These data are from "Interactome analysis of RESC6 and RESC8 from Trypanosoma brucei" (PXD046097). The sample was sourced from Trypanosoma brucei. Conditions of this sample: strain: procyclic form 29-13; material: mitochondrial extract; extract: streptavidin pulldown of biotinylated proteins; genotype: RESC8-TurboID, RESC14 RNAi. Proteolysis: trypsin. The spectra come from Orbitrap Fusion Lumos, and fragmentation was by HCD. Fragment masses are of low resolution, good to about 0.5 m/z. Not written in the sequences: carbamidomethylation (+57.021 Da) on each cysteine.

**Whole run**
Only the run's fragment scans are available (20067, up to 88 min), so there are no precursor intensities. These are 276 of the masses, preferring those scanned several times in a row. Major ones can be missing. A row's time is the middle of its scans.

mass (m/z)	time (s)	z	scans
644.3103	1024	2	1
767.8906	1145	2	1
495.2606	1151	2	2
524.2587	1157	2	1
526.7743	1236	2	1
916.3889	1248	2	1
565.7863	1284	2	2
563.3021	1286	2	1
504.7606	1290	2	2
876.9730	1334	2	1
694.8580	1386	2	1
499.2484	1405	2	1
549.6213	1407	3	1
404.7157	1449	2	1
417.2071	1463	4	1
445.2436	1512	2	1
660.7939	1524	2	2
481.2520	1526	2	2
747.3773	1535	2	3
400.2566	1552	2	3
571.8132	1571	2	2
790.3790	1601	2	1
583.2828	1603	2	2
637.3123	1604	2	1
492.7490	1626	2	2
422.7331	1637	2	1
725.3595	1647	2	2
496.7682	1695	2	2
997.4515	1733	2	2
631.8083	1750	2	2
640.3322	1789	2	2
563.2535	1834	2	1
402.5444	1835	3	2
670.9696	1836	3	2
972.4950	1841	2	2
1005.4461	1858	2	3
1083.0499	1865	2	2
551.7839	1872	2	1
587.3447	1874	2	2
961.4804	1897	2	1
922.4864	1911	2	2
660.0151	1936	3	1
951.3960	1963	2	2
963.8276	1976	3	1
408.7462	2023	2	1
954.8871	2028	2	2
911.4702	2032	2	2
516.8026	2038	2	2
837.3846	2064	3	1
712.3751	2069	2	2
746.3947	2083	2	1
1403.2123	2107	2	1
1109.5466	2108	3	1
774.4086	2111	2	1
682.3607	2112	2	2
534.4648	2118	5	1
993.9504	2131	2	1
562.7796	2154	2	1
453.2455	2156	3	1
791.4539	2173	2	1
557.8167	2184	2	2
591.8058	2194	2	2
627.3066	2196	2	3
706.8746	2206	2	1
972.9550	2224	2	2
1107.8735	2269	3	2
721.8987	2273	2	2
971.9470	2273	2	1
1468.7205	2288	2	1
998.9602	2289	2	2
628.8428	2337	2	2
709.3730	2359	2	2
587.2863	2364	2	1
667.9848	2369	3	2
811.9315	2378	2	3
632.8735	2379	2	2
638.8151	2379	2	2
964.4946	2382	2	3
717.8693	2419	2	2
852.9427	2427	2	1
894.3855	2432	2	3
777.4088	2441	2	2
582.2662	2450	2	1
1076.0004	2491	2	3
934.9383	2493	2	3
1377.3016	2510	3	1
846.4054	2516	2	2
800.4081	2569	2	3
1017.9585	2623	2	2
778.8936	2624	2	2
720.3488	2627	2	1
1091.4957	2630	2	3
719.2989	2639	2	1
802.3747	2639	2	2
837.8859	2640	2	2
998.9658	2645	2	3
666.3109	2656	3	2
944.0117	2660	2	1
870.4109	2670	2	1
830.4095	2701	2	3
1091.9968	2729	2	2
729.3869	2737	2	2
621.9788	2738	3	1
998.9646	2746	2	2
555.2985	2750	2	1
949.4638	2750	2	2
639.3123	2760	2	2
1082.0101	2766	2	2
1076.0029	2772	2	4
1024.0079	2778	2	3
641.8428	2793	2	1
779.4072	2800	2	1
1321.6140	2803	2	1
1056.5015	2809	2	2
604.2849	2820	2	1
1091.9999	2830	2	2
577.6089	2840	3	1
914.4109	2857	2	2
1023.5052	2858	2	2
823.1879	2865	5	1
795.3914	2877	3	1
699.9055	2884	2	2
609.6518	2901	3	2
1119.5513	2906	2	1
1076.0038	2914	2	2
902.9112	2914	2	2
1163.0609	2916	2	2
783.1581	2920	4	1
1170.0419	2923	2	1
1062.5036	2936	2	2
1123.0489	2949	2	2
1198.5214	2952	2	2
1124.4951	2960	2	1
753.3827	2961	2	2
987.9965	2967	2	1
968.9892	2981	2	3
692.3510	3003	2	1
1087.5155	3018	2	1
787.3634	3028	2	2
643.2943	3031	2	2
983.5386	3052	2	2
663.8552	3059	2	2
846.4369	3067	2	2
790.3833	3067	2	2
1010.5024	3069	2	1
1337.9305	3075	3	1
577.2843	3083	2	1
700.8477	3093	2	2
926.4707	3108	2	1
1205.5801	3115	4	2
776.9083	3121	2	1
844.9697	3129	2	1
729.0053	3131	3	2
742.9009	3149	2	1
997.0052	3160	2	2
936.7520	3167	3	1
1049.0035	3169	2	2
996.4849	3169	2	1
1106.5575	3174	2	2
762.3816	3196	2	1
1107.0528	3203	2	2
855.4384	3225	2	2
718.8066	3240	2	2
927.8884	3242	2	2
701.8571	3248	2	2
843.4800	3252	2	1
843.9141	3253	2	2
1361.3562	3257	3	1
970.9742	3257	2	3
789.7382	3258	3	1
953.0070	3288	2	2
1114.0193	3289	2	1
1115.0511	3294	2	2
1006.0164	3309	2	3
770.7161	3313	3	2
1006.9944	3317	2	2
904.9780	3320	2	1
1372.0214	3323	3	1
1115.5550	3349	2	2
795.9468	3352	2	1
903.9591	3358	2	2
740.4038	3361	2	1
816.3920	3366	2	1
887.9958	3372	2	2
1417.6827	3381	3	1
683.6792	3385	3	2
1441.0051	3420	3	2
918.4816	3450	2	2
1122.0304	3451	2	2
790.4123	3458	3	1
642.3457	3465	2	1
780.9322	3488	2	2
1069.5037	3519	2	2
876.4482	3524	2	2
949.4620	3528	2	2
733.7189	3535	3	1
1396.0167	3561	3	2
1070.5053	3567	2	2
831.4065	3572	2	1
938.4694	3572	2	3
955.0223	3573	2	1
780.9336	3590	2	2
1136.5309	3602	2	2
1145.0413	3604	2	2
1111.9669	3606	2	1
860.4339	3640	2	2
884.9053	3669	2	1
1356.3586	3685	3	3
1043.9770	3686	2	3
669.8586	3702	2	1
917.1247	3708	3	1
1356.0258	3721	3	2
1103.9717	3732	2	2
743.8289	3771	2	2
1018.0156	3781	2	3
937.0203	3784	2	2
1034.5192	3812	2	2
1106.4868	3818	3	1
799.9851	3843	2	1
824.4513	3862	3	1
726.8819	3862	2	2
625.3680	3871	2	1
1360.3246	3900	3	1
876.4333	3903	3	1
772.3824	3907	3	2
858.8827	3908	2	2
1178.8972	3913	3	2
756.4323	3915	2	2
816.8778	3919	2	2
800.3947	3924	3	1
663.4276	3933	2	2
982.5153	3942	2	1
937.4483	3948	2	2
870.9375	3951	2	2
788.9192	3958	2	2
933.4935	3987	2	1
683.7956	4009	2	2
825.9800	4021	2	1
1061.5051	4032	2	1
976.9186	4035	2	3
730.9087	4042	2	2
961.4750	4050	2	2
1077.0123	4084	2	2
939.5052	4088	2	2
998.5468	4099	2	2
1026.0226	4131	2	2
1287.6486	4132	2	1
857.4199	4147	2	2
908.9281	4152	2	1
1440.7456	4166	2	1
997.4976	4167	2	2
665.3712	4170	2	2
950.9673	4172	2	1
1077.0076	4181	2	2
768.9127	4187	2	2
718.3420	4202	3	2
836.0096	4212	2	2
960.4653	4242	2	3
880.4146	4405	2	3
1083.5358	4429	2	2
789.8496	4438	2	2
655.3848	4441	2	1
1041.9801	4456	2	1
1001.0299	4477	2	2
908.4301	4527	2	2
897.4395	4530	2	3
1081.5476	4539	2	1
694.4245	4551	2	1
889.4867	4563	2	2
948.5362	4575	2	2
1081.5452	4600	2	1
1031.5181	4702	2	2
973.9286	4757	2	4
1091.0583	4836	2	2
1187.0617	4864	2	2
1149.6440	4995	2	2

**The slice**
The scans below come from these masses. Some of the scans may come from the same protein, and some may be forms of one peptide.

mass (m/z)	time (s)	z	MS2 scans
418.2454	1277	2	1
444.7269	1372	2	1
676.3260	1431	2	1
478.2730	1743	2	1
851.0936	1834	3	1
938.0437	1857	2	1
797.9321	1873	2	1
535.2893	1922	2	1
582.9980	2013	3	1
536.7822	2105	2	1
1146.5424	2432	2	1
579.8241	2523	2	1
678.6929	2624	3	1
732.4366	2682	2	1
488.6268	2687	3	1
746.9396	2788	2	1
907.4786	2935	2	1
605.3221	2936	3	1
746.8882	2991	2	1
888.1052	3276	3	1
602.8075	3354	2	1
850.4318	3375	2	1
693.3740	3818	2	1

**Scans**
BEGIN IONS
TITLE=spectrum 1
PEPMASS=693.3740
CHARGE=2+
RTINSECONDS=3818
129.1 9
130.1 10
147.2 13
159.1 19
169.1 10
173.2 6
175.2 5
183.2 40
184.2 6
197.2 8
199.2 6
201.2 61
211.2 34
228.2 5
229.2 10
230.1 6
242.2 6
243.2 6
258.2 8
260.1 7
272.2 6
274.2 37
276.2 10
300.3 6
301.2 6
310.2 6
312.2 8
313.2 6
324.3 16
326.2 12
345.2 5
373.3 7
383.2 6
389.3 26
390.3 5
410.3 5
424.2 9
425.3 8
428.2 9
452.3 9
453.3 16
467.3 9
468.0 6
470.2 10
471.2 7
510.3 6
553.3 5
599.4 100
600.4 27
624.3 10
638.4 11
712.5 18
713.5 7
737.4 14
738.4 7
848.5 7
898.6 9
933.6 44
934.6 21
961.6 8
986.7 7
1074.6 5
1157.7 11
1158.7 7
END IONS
Annotation: 147.2 is y1; 276.2 is y2; 389.3 is y3; 599.4 is y5; 712.5 is y6; 898.6 is y7; 1157.7 is y10; 229.2 is b2; 129.1 is y1-18; 130.1 is y1-17; 258.2 is y2-18; 211.2 is b2-18; 326.2 is b3-18; 383.2 is b4-18; 470.2 is b5-18; 201.2 is a2; 373.3 is a4; 159.1 is imm W; 390.3 is y3 13C; 600.4 is y5 13C; 713.5 is y6 13C; 1158.7 is y10 13C
Assignment: EVDGSWIPILEK, 99%
From: 2-oxoglutarate dehydrogenase subunit, putative (Tb11.47.0004, Q387A7)

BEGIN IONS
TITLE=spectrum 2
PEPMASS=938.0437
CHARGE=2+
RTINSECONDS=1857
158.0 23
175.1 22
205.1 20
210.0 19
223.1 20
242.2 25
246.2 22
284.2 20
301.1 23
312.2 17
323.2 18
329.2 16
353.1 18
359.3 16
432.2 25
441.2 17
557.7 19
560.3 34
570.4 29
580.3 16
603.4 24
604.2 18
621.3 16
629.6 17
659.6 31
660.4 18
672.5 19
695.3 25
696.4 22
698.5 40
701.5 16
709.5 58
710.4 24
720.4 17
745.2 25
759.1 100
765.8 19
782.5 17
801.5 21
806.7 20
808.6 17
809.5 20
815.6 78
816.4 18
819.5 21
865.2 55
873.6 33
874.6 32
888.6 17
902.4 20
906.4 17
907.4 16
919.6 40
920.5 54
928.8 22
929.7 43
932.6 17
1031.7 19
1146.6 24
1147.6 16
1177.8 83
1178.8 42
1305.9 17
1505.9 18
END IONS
Annotation: 246.2 is y2; 359.3 is y3; 672.5 is y6; 1177.8 is y11; 1305.9 is y12; 1505.9 is y14; 242.2 is b2; 441.2 is b4; 570.4 is b5; 698.5 is b6; 709.5 is b13^2; 759.1 is b14^2; 815.6 is b15^2; 808.6 is y15-18^2; 865.2 is b16^2 or y16-18^2; 1178.8 is y11 13C
Assignment: KLQAEKPGVHDDVVLVK, 99%
From: 2-oxoglutarate dehydrogenase subunit, putative (Tb11.47.0004, Q387A7)

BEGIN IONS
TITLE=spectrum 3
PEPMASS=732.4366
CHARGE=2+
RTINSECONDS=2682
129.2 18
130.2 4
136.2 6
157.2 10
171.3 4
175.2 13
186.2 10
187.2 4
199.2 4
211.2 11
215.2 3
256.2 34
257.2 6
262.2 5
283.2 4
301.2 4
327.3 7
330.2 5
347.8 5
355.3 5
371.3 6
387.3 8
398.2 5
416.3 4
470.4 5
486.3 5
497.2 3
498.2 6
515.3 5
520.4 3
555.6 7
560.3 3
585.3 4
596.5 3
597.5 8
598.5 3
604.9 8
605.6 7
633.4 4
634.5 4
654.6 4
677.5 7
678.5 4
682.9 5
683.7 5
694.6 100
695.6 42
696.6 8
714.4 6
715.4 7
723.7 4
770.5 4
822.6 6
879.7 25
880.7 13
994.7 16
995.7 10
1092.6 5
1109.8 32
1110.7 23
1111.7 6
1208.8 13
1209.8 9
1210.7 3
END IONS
Annotation: 175.2 is y1; 387.3 is y3; 597.5 is y5; 694.6 is y6; 822.6 is y7; 879.7 is y8; 994.7 is y9; 1109.8 is y10; 1208.8 is y11; 604.9 is y11^2; 654.6 is y12^2; 157.2 is b2; 256.2 is b3; 355.3 is b4; 470.4 is b5; 585.3 is b6; 770.5 is b8; 677.5 is y6-17; 1092.6 is y10-17; 129.2 is a2; 327.3 is a4; 598.5 is y5 13C; 678.5 is y6-17 13C; 695.6 is y6 13C; 880.7 is y8 13C; 995.7 is y9 13C; 1110.7 is y10 13C; 1209.8 is y11 13C
Assignment: VGVVDDGKPPLLVR, 99%
From: EF-hand domain-containing protein (Tb03.28C22.730, Q57WB3)

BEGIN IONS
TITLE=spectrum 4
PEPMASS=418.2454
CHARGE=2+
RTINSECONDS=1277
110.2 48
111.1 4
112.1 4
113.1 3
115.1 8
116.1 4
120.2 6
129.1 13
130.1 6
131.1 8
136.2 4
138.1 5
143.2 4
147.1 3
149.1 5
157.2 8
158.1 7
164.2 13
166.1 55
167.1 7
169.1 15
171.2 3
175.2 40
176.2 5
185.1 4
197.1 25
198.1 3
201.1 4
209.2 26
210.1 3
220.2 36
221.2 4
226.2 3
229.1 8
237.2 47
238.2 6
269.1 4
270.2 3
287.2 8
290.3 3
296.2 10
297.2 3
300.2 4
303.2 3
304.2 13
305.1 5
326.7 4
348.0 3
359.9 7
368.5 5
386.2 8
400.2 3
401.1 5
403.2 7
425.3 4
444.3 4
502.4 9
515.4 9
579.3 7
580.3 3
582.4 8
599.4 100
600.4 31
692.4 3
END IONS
Annotation: 175.2 is y1; 304.2 is y2; 403.2 is y3; 502.4 is y4; 599.4 is y5; 237.2 is b2; 157.2 is y1-18; 287.2 is y2-17; 386.2 is y3-17; 582.4 is y5-17; 209.2 is a2; 110.2 is imm H; 600.4 is y5 13C
Assignment: VHPVVER, 99%
From: 2-oxoglutarate dehydrogenase subunit, putative (Tb11.47.0004, Q387A7)

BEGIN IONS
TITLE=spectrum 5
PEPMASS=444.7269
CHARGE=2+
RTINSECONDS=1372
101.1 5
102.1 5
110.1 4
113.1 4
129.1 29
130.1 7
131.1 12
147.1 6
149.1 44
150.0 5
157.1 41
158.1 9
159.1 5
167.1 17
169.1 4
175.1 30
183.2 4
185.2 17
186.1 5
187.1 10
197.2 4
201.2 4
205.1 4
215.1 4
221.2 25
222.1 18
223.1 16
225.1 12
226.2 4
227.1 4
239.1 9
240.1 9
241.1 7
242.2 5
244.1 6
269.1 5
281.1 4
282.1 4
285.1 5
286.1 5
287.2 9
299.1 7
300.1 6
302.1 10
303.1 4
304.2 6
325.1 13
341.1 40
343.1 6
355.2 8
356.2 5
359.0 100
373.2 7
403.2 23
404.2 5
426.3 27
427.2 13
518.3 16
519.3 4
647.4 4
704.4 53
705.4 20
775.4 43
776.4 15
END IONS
Annotation: 175.1 is y1; 304.2 is y2; 403.2 is y3; 518.3 is y4; 647.4 is y5; 704.4 is y6; 775.4 is y7; 185.2 is b2; 242.2 is b3; 287.2 is y2-17; 225.1 is b3-17; 157.1 is a2; 404.2 is y3 13C; 519.3 is y4 13C; 705.4 is y6 13C; 776.4 is y7 13C
Assignment: LAGEDVER, 99%
From: 2-oxoglutarate dehydrogenase subunit, putative (Tb11.47.0004, Q387A7)

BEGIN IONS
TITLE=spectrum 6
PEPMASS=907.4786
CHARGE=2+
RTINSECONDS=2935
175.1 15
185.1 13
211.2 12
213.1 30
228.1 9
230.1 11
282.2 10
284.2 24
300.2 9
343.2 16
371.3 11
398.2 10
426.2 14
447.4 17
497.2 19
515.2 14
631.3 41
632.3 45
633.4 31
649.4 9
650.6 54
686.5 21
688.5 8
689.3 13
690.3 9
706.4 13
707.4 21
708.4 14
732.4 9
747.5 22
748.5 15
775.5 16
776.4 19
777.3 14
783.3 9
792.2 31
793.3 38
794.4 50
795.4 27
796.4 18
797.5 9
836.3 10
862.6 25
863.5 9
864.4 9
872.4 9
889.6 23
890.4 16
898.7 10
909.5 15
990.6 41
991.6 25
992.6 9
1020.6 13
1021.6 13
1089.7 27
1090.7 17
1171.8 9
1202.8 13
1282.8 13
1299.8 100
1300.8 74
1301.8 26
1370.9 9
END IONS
Annotation: 343.2 is y3; 747.5 is y6; 862.6 is y7; 990.6 is y8; 1089.7 is y9; 1202.8 is y10; 1299.8 is y11; 650.6 is y11^2; 1370.9 is y12; 792.2 is y14^2; 515.2 is b6; 426.2 is b5-18; 497.2 is b6-18; 707.4 is b8-18; 898.7 is parent-18^2; 863.5 is y7 13C; 991.6 is y8 13C; 1090.7 is y9 13C; 1300.8 is y11 13C
Assignment: SGSPDAPLVQDFTRPVK, 99%
From: 2-oxoglutarate dehydrogenase subunit, putative (Tb11.47.0004, Q387A7)

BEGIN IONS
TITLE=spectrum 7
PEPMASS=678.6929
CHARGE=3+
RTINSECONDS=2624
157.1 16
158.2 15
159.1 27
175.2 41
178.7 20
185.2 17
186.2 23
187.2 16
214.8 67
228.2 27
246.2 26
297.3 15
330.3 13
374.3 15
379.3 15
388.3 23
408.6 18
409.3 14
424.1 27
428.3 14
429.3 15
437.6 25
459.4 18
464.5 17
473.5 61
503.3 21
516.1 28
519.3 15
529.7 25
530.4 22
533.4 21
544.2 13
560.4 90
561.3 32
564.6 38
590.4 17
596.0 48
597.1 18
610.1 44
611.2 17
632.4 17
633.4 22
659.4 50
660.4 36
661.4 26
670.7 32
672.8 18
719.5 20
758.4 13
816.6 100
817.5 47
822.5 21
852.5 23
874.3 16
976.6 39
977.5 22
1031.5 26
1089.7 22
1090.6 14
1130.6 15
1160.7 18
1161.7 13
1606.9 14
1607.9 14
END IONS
Annotation: 175.2 is y1; 533.4 is y5; 632.4 is y6; 719.5 is y7; 816.6 is y8; 976.6 is y9; 1089.7 is y10; 1160.7 is y11; 1606.9 is y15; 428.3 is b3; 214.8 is b3^2; 388.3 is b6^2; 473.5 is b8^2; 610.1 is b10^2; 429.3 is y4-17; 852.5 is y16-18^2; 758.4 is b6-17; 157.1 is y1-18 or b2^2; 874.3 is b16^2 or b7; 672.8 is parent-18^3; 817.5 is y8 13C; 977.5 is y9 13C; 1090.6 is y10 13C; 1161.7 is y11 13C; 1607.9 is y15 13C
Assignment: RRDPSYVALCPSVSSALR, 99%
From: EF-hand domain-containing protein (Tb03.28C22.730, Q57WB3)

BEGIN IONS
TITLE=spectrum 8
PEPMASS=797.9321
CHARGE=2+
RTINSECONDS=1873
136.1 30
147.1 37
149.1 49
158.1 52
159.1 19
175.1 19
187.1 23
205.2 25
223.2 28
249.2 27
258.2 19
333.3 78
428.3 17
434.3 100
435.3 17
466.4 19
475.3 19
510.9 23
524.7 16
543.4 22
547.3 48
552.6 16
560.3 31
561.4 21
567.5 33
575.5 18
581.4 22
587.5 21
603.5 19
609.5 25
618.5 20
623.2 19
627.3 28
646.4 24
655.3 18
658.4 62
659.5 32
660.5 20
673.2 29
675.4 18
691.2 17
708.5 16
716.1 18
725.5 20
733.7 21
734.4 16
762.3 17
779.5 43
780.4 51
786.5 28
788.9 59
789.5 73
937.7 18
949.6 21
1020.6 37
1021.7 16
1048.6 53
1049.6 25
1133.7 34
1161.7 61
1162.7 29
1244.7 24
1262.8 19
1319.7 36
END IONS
Annotation: 147.1 is y1; 333.3 is y3; 434.3 is y4; 547.3 is y5; 646.4 is y6; 937.7 is y8; 428.3 is b4; 543.4 is b5; 658.4 is b6; 786.5 is b7; 949.6 is b8; 475.3 is b8^2; 1048.6 is b9; 1161.7 is b10; 581.4 is b10^2; 1262.8 is b11; 1319.7 is b12; 258.2 is y2-18; 575.5 is y10-18^2; 1244.7 is b11-18; 788.9 is parent-18^2; 136.1 is imm Y; 435.3 is y4 13C; 659.5 is b6 13C; 1049.6 is b9 13C; 1162.7 is b10 13C
Assignment: ASLRDDKYVLTGEK, 99%
From: Acyl-CoA dehydrogenase, mitochondrial, putative (Tb08.29O9.60, Q580I1)

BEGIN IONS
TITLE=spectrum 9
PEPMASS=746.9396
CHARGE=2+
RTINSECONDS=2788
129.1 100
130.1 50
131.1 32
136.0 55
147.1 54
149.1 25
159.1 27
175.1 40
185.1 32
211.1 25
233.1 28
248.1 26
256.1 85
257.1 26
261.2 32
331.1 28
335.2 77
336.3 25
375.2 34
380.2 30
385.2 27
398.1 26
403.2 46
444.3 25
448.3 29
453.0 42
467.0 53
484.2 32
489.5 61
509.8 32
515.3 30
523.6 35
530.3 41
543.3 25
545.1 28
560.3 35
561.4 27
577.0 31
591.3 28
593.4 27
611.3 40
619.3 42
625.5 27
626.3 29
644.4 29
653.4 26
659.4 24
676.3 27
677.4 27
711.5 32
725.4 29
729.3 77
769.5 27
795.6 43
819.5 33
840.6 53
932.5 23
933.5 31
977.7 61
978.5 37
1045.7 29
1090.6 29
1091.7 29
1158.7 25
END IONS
Annotation: 147.1 is y1; 248.1 is y2; 335.2 is y3; 448.3 is y4; 769.5 is y7; 840.6 is y8; 977.7 is y9; 489.5 is y9^2; 1090.6 is y10; 676.3 is y12^2; 711.5 is y13^2; 256.1 is b3; 403.2 is b4; 653.4 is b6; 795.6 is b8; 932.5 is b9; 467.0 is b9^2; 1045.7 is b10; 523.6 is b10^2; 1158.7 is b11; 129.1 is y1-18; 543.3 is y5-18; 625.5 is a6; 385.2 is b4-18 or y7^2; 978.5 is y9 13C
Assignment: AAIFLHAAHLISTK, 99%
From: Multifunctional fusion protein (Tb10.70.4280, Q38BS5)

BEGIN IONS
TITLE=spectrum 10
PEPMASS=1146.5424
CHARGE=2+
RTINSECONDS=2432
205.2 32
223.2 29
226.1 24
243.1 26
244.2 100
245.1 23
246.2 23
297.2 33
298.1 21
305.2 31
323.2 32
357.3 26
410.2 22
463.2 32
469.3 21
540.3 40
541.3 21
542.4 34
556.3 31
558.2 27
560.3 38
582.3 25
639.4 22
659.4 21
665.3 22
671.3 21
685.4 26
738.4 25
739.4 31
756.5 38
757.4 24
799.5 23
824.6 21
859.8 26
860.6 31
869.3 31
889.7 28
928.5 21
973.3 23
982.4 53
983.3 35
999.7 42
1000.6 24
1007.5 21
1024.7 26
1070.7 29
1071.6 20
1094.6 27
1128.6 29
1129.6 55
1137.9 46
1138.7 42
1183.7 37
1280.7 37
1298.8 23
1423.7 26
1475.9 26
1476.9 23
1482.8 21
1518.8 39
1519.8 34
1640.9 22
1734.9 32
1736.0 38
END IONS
Annotation: 244.2 is y2; 357.3 is y3; 542.4 is y5; 671.3 is y6; 799.5 is y7; 928.5 is y8; 999.7 is y9; 1070.7 is y10; 1183.7 is y11; 1298.8 is y12; 1518.8 is y14; 824.6 is y15^2; 1734.9 is y16; 1024.7 is y20^2; 558.2 is b6; 226.1 is y2-18; 469.3 is b5-18; 540.3 is b6-18; 1137.9 is parent-18^2; 1000.6 is y9 13C; 1071.6 is y10 13C; 1519.8 is y14 13C; 1736.0 is y16 13C
Assignment: EDAGNASEGYDLAAEKEANLPK, 99%
From: 2-oxoglutarate dehydrogenase subunit, putative (Tb11.47.0004, Q387A7)

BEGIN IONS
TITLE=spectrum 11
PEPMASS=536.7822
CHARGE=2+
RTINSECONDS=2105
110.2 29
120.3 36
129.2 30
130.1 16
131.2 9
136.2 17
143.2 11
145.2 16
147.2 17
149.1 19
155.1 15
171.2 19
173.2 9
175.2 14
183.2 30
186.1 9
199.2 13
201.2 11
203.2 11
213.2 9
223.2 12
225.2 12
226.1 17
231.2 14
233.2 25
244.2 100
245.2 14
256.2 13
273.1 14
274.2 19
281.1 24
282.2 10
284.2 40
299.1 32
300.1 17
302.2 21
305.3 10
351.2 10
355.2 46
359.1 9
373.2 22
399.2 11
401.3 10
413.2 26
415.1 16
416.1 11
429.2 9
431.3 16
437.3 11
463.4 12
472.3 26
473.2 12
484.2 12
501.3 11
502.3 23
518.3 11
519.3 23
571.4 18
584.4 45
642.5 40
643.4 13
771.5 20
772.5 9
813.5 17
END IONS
Annotation: 147.2 is y1; 244.2 is y2; 373.2 is y3; 472.3 is y4; 571.4 is y5; 642.5 is y6; 771.5 is y7; 201.2 is b2; 302.2 is b3; 431.3 is b4; 502.3 is b5; 129.2 is y1-18; 355.2 is y3-18; 183.2 is b2-18; 284.2 is b3-18; 413.2 is b4-18; 484.2 is b5-18; 173.2 is a2; 274.2 is a3; 643.4 is y6 13C; 772.5 is y7 13C
Assignment: (ac)-SATEAVVEPK, 99%
From: EF-hand domain-containing protein (Tb03.28C22.730, Q57WB3)

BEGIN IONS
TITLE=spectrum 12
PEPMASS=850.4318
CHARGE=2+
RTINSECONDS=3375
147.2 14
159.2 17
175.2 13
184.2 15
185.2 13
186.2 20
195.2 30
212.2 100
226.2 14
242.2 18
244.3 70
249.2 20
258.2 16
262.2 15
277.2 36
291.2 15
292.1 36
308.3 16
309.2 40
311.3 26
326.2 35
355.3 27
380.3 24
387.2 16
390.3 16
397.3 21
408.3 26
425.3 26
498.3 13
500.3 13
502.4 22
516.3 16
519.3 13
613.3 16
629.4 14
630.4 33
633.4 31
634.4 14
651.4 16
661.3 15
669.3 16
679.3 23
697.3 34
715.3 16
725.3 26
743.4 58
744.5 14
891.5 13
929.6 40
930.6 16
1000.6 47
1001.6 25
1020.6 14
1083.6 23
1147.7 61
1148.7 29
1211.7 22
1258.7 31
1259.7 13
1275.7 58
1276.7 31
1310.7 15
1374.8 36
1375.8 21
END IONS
Annotation: 147.2 is y1; 244.3 is y2; 502.4 is y4; 630.4 is y5; 743.4 is y6; 929.6 is y7; 1000.6 is y8; 1147.7 is y9; 1275.7 is y10; 1374.8 is y11; 212.2 is b2; 326.2 is b3; 425.3 is b4; 226.2 is y2-18; 355.3 is y3-18; 613.3 is y5-17; 1258.7 is y10-17; 195.2 is b2-17; 308.3 is b3-18; 309.2 is b3-17; 408.3 is b4-17; 1310.7 is b11-17; 184.2 is a2; 397.3 is a4; 159.2 is imm W; 744.5 is y6 13C; 930.6 is y7 13C; 1001.6 is y8 13C; 1148.7 is y9 13C; 1259.7 is y10-17 13C; 1276.7 is y10 13C; 1375.8 is y11 13C
Assignment: NPNVQFAWLQEEPK, 99%
From: 2-oxoglutarate dehydrogenase subunit, putative (Tb11.47.0004, Q387A7)

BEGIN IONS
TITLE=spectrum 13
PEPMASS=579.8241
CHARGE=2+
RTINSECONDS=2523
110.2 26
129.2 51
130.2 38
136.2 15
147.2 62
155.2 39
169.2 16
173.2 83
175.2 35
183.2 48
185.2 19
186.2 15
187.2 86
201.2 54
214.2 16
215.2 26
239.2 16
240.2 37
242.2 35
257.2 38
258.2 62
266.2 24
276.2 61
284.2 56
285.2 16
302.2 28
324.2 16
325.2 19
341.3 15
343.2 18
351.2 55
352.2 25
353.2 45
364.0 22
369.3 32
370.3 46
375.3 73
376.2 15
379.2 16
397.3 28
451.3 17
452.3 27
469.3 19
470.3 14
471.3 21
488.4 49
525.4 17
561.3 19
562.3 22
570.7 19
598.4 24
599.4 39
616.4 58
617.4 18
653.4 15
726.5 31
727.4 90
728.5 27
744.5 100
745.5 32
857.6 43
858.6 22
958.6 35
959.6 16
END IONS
Annotation: 147.2 is y1; 276.2 is y2; 375.3 is y3; 488.4 is y4; 616.4 is y5; 744.5 is y6; 857.6 is y7; 958.6 is y8; 201.2 is b2; 302.2 is b3; 129.2 is y1-18; 471.3 is y4-17; 598.4 is y5-18; 183.2 is b2-18; 284.2 is b3-18; 397.3 is b4-18; 525.4 is b5-18; 653.4 is b6-18; 173.2 is a2; 376.2 is y3 13C; 617.4 is y5 13C; 745.5 is y6 13C; 858.6 is y7 13C; 959.6 is y8 13C
Assignment: EATLQQIVEK, 99%
From: 2-oxoglutarate dehydrogenase subunit, putative (Tb11.47.0004, Q387A7)

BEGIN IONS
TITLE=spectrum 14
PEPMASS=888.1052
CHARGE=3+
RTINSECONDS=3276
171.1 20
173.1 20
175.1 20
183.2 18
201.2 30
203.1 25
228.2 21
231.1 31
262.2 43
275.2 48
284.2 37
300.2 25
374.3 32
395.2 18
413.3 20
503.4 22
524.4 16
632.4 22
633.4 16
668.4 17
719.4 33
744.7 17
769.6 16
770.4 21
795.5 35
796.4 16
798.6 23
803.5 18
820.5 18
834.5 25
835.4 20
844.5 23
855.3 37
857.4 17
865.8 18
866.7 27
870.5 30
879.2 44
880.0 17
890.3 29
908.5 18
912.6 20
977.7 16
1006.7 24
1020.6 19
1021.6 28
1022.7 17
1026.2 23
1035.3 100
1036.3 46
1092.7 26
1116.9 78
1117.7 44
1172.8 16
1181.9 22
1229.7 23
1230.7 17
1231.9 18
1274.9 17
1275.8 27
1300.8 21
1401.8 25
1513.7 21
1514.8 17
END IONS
Annotation: 275.2 is y3; 374.3 is y4; 503.4 is y5; 632.4 is y6; 795.5 is y7; 908.5 is y8; 1021.6 is y9; 1092.7 is y10; 1229.7 is y11; 1300.8 is y12; 1401.8 is y13; 798.6 is y15^2; 855.3 is y16^2; 912.6 is y17^2; 1006.7 is y19^2; 1035.3 is y20^2; 1116.9 is y21^2; 1231.9 is y23^2; 201.2 is b2; 524.4 is b15^3; 1026.2 is y20-18^2; 183.2 is b2-18; 284.2 is b3-18; 413.3 is b4-18; 173.1 is a2; 796.4 is y7 13C; 1022.7 is y9 13C; 1230.7 is y11 13C
Assignment: ISTEYGGMDLGHTAHALIYEEVGAK, 99%
From: Acyl-CoA dehydrogenase, mitochondrial, putative (Tb08.29O9.60, Q580I1)

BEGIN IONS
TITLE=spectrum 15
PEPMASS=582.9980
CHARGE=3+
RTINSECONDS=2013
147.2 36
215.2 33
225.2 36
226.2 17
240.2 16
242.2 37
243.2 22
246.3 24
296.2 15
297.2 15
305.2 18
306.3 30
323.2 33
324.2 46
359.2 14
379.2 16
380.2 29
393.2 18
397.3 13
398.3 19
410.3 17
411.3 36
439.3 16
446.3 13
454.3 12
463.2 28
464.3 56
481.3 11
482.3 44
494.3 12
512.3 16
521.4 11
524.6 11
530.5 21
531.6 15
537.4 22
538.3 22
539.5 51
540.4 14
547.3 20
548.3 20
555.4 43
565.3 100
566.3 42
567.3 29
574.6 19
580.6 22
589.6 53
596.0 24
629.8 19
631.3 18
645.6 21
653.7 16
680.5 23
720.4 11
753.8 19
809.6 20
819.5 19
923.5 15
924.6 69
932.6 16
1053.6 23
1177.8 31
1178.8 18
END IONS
Against scan 2, the neutral mass is about 128.10 Da lighter. Recurring here: scan 2's y2, y3 and y11. Moved by the same mass, divided by the ion's charge: scan 2's b13^2 to 645.6 (b12^2 here).
Annotation: 147.2 is y1; 246.3 is y2; 359.2 is y3; 924.6 is y8; 463.2 is y8^2; 512.3 is y9^2; 1177.8 is y11; 589.6 is y11^2; 653.7 is y12^2; 753.8 is y14^2; 242.2 is b2; 596.0 is b11^2; 645.6 is b12^2; 225.2 is b2-17; 539.5 is y5-18 or y15-18^3; 1178.8 is y11 13C
Assignment: LQAEKPGVHDDVVLVK, 99%
From: 2-oxoglutarate dehydrogenase subunit, putative (Tb11.47.0004, Q387A7)

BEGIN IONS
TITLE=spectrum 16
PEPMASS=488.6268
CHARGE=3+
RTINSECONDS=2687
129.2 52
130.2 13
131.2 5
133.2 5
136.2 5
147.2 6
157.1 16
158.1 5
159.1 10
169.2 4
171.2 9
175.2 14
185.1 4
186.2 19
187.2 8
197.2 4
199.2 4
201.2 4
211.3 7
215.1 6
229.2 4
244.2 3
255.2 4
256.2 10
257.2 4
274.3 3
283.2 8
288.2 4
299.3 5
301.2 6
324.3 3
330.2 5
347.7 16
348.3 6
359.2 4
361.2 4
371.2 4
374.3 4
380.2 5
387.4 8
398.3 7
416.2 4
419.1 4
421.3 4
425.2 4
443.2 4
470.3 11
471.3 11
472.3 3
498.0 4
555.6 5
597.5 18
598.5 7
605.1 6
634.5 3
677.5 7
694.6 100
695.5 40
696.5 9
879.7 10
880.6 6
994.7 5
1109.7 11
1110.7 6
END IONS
The same neutral mass as scan 3, at another charge and at about the same time. Recurring here: scan 3's y1, y3, y5, y6, y8, y9, y10 and y11^2.
Annotation: 175.2 is y1; 274.3 is y2; 387.4 is y3; 597.5 is y5; 299.3 is y5^2; 694.6 is y6; 347.7 is y6^2; 879.7 is y8; 994.7 is y9; 498.0 is y9^2; 1109.7 is y10; 555.6 is y10^2; 605.1 is y11^2; 157.1 is b2; 256.2 is b3; 470.3 is b5; 677.5 is y6-17; 129.2 is a2; 598.5 is y5 13C; 695.5 is y6 13C; 880.6 is y8 13C; 1110.7 is y10 13C
Assignment: VGVVDDGKPPLLVR, 99%
From: EF-hand domain-containing protein (Tb03.28C22.730, Q57WB3)

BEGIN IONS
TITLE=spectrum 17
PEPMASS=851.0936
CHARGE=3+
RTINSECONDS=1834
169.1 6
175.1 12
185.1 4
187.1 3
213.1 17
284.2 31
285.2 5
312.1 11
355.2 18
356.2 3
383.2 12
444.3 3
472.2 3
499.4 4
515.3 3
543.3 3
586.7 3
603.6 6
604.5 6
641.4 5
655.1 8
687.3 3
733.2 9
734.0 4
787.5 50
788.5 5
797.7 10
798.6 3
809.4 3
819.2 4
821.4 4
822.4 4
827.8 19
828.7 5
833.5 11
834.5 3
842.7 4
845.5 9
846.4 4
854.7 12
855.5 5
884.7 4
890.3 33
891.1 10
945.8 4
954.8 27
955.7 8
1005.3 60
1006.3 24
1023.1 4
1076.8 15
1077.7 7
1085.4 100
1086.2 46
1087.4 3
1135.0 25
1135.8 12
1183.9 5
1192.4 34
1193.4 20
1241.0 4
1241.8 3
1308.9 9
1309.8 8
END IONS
Annotation: 175.1 is y1; 499.4 is y4; 641.4 is y6; 884.7 is y9; 1308.9 is y13; 655.1 is y13^2; 733.2 is y14^2; 797.7 is y15^2; 854.7 is y16^2; 890.3 is y17^2; 954.8 is y18^2; 1005.3 is y19^2; 1085.4 is y20^2; 1135.0 is y21^2; 1192.4 is y22^2; 827.8 is y23^3; 169.1 is b2; 284.2 is b3; 383.2 is b4; 543.3 is b5; 355.2 is a4; 1309.8 is y13 13C
Assignment: APDVCTEANERPPTESGVAAPVKR, 99%
From: EF-hand domain-containing protein (Tb03.28C22.730, Q57WB3)

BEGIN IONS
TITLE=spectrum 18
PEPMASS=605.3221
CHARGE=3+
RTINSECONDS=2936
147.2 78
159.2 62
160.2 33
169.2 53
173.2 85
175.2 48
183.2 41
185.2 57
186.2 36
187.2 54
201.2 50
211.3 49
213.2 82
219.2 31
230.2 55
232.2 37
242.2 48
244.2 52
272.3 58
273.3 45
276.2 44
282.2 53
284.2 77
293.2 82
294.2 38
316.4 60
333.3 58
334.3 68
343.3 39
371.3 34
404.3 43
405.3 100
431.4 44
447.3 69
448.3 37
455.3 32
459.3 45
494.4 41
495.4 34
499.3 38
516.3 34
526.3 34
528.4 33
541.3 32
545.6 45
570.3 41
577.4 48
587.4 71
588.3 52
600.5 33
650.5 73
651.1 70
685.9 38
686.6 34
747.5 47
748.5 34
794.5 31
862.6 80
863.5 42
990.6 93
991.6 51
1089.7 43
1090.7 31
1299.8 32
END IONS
Same neutral mass as scan 6, at another charge and at about the same time. The peaks in common include that scan's y3, y6, y7, y8, y9, y11 and y11^2.
Annotation: 147.2 is y1; 343.3 is y3; 499.3 is y4; 600.5 is y5; 747.5 is y6; 862.6 is y7; 990.6 is y8; 1089.7 is y9; 545.6 is y9^2; 1299.8 is y11; 650.5 is y11^2; 685.9 is y12^2; 232.2 is b3; 863.5 is y7 13C; 991.6 is y8 13C; 1090.7 is y9 13C
Assignment: SGSPDAPLVQDFTRPVK, 99%
From: 2-oxoglutarate dehydrogenase subunit, putative (Tb11.47.0004, Q387A7)

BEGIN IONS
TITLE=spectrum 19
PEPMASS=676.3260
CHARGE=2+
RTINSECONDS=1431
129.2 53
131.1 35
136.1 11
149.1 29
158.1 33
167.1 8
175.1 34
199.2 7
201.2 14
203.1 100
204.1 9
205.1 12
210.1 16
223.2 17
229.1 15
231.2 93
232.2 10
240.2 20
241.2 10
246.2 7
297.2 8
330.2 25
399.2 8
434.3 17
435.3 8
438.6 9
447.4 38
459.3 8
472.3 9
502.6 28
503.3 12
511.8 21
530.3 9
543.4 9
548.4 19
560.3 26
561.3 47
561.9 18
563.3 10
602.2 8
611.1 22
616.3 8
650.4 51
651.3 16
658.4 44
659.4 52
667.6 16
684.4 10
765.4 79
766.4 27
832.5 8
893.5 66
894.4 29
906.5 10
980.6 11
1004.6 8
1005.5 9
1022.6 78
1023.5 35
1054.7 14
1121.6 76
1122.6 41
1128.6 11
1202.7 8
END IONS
Annotation: 175.1 is y1; 434.3 is y3; 563.3 is y4; 650.4 is y5; 765.4 is y6; 893.5 is y7; 447.4 is y7^2; 1022.6 is y8; 511.8 is y8^2; 1121.6 is y9; 561.3 is y9^2; 611.1 is y10^2; 231.2 is b2; 330.2 is b3; 459.3 is b4; 158.1 is y1-17; 1004.6 is y8-18; 1005.5 is y8-17; 684.4 is b6-18; 203.1 is a2; 667.6 is parent-18^2; 651.3 is y5 13C; 766.4 is y6 13C; 894.4 is y7 13C; 1023.5 is y8 13C; 1122.6 is y9 13C
Assignment: MVVEKDSECVR, 99%
From: 2-oxoglutarate dehydrogenase subunit, putative (Tb11.47.0004, Q387A7)

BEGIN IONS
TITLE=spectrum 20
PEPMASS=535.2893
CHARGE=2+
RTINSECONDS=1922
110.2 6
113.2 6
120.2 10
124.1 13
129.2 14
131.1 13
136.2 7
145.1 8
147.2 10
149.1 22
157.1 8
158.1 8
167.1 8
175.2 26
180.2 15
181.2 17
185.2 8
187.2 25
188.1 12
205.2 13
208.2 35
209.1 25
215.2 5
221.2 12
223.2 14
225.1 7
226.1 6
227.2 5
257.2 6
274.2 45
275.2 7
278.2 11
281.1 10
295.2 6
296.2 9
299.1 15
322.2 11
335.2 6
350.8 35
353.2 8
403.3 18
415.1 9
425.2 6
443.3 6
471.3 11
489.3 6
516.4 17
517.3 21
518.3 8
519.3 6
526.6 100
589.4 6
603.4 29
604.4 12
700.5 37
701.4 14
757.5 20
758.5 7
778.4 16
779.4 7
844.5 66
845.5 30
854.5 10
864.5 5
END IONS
Annotation: 175.2 is y1; 274.2 is y2; 403.3 is y3; 516.4 is y4; 603.4 is y5; 700.5 is y6; 350.8 is y6^2; 757.5 is y7; 844.5 is y8; 471.3 is y9^2; 226.1 is b2; 157.1 is y1-18; 158.1 is y1-17; 257.2 is y2-17; 208.2 is b2-18; 295.2 is b3-18; 296.2 is b3-17; 353.2 is b4-17; 778.4 is b8-18; 526.6 is parent-18^2; 604.4 is y5 13C; 701.4 is y6 13C; 758.5 is y7 13C; 845.5 is y8 13C
Assignment: QPSGPSLEVR, 99%
From: EF-hand domain-containing protein (Tb03.28C22.730, Q57WB3)

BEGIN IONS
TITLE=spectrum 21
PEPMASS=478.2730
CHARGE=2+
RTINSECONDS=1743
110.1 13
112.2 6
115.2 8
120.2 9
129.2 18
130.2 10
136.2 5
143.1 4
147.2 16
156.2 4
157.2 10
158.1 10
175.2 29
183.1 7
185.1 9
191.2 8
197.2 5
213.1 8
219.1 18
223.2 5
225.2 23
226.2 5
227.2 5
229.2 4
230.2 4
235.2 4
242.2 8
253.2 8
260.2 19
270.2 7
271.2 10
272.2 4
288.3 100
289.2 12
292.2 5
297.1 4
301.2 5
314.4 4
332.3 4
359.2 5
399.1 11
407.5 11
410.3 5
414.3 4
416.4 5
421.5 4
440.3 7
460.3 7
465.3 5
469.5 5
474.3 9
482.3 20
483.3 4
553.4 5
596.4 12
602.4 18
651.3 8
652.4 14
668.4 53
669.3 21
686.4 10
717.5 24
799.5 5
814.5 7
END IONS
Annotation: 175.2 is y1; 288.3 is y2; 474.3 is y4; 686.4 is y6; 799.5 is y7; 482.3 is b4; 553.4 is b5; 668.4 is b6; 157.2 is y1-18; 271.2 is y2-17; 253.2 is b2-17; 465.3 is b4-17; 651.3 is b6-17; 129.2 is a1; 242.2 is a2; 483.3 is b4 13C
Assignment: RLPDADLR, 99%
From: EF-hand domain-containing protein (Tb03.28C22.730, Q57WB3)

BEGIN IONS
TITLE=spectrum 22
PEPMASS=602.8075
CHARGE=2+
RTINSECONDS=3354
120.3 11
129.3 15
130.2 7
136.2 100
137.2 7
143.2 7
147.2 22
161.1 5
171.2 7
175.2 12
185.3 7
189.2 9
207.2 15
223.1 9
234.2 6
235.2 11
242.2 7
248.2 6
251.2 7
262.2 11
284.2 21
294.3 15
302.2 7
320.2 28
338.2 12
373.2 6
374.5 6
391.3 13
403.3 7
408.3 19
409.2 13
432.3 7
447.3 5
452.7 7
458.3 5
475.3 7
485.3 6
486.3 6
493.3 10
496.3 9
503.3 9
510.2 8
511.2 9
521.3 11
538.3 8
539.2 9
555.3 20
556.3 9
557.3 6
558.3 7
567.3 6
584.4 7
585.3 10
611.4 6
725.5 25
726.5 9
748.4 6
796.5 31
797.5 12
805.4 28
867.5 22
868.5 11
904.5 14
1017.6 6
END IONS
Annotation: 294.3 is y2; 408.3 is y3; 555.3 is y4; 725.5 is y6; 796.5 is y7; 867.5 is y8; 175.2 is b2; 338.2 is b3; 409.2 is b4; 797.5 is b8; 129.3 is y1-18; 538.3 is y4-17; 320.2 is b3-18; 147.2 is y1 or a2; 391.3 is y3-17 or b4-18; 120.3 is imm F; 136.2 is imm Y; 556.3 is y4 13C; 726.5 is y6 13C; 868.5 is y8 13C
Assignment: SSYAAGLFNFK, 99%
From: Acyl-CoA dehydrogenase, mitochondrial, putative (Tb08.29O9.60, Q580I1)

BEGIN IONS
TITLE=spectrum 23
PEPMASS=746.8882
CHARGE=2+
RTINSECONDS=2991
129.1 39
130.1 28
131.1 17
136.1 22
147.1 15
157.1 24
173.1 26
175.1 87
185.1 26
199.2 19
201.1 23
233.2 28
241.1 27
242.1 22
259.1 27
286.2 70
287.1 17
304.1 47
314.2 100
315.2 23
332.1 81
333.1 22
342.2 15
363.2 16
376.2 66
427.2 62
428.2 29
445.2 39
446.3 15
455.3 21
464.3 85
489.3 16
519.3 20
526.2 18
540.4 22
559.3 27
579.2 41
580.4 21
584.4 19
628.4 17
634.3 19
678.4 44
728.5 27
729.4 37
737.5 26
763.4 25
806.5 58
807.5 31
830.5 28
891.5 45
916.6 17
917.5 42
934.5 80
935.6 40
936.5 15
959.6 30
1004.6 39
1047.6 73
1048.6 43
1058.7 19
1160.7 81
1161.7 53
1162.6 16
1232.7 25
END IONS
Annotation: 175.1 is y1; 304.1 is y2; 519.3 is y4; 634.3 is y5; 763.4 is y6; 891.5 is y7; 1004.6 is y8; 559.3 is y9^2; 1232.7 is y10; 376.2 is b3; 489.3 is b4; 157.1 is y1-18; 584.4 is b5-18; 233.2 is a2
Assignment: LFDLLQEDSKER, 99%
From: EF-hand domain-containing protein (Tb03.28C22.730, Q57WB3)

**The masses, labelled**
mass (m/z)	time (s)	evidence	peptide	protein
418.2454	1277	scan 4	VHPVVER	2-oxoglutarate dehydrogenase subunit, putative (Q387A7)
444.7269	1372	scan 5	LAGEDVER	2-oxoglutarate dehydrogenase subunit, putative (Q387A7)
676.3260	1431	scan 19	MVVEKDSECVR	2-oxoglutarate dehydrogenase subunit, putative (Q387A7)
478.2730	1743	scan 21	RLPDADLR	Tb03.28C22.730
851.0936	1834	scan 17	APDVCTEANERPPTESGVAAPVKR	Tb03.28C22.730
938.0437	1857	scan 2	KLQAEKPGVHDDVVLVK	2-oxoglutarate dehydrogenase subunit, putative (Q387A7)
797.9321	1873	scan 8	ASLRDDKYVLTGEK	Tb08.29O9.60
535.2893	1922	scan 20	QPSGPSLEVR	Tb03.28C22.730
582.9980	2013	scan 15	LQAEKPGVHDDVVLVK	2-oxoglutarate dehydrogenase subunit, putative (Q387A7)
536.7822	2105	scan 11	(ac)-SATEAVVEPK	Tb03.28C22.730
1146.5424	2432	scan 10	EDAGNASEGYDLAAEKEANLPK	2-oxoglutarate dehydrogenase subunit, putative (Q387A7)
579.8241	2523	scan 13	EATLQQIVEK	2-oxoglutarate dehydrogenase subunit, putative (Q387A7)
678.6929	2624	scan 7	RRDPSYVALCPSVSSALR	Tb03.28C22.730
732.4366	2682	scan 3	VGVVDDGKPPLLVR	Tb03.28C22.730
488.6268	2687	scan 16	VGVVDDGKPPLLVR	Tb03.28C22.730
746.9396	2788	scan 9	AAIFLHAAHLISTK	Multifunctional fusion protein (Q38BS5)
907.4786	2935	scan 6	SGSPDAPLVQDFTRPVK	2-oxoglutarate dehydrogenase subunit, putative (Q387A7)
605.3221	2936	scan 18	SGSPDAPLVQDFTRPVK	2-oxoglutarate dehydrogenase subunit, putative (Q387A7)
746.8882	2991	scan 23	LFDLLQEDSKER	Tb03.28C22.730
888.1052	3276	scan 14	ISTEYGGMDLGHTAHALIYEEVGAK	Tb08.29O9.60
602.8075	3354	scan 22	SSYAAGLFNFK	Tb08.29O9.60
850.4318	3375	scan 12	NPNVQFAWLQEEPK	2-oxoglutarate dehydrogenase subunit, putative (Q387A7)
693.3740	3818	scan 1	EVDGSWIPILEK	2-oxoglutarate dehydrogenase subunit, putative (Q387A7)

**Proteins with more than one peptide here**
- Scans 1, 2, 4, 5, 6, 10, 12, 13, 15, 18 and 19: 10 peptides of 2-oxoglutarate dehydrogenase subunit, putative (Tb11.47.0004, Q387A7). These scans cover residues 59-70, 73-89, 174-183, 365-375, 561-582, 610-616, 653-660, 896-912 and 935-948 of its 1008 residues.
- Scans 3, 7, 11, 16, 17, 20, 21 and 23: 7 peptides of EF-hand domain-containing protein (Tb03.28C22.730, Q57WB3). These scans cover residues 2-47, 90-117, 127-134 and 165-178 of its 286 residues.
- Scans 8, 14 and 22: 3 peptides of Acyl-CoA dehydrogenase, mitochondrial, putative (Tb08.29O9.60, Q580I1). These scans cover residues 16-26, 70-94 and 155-168 of its 519 residues.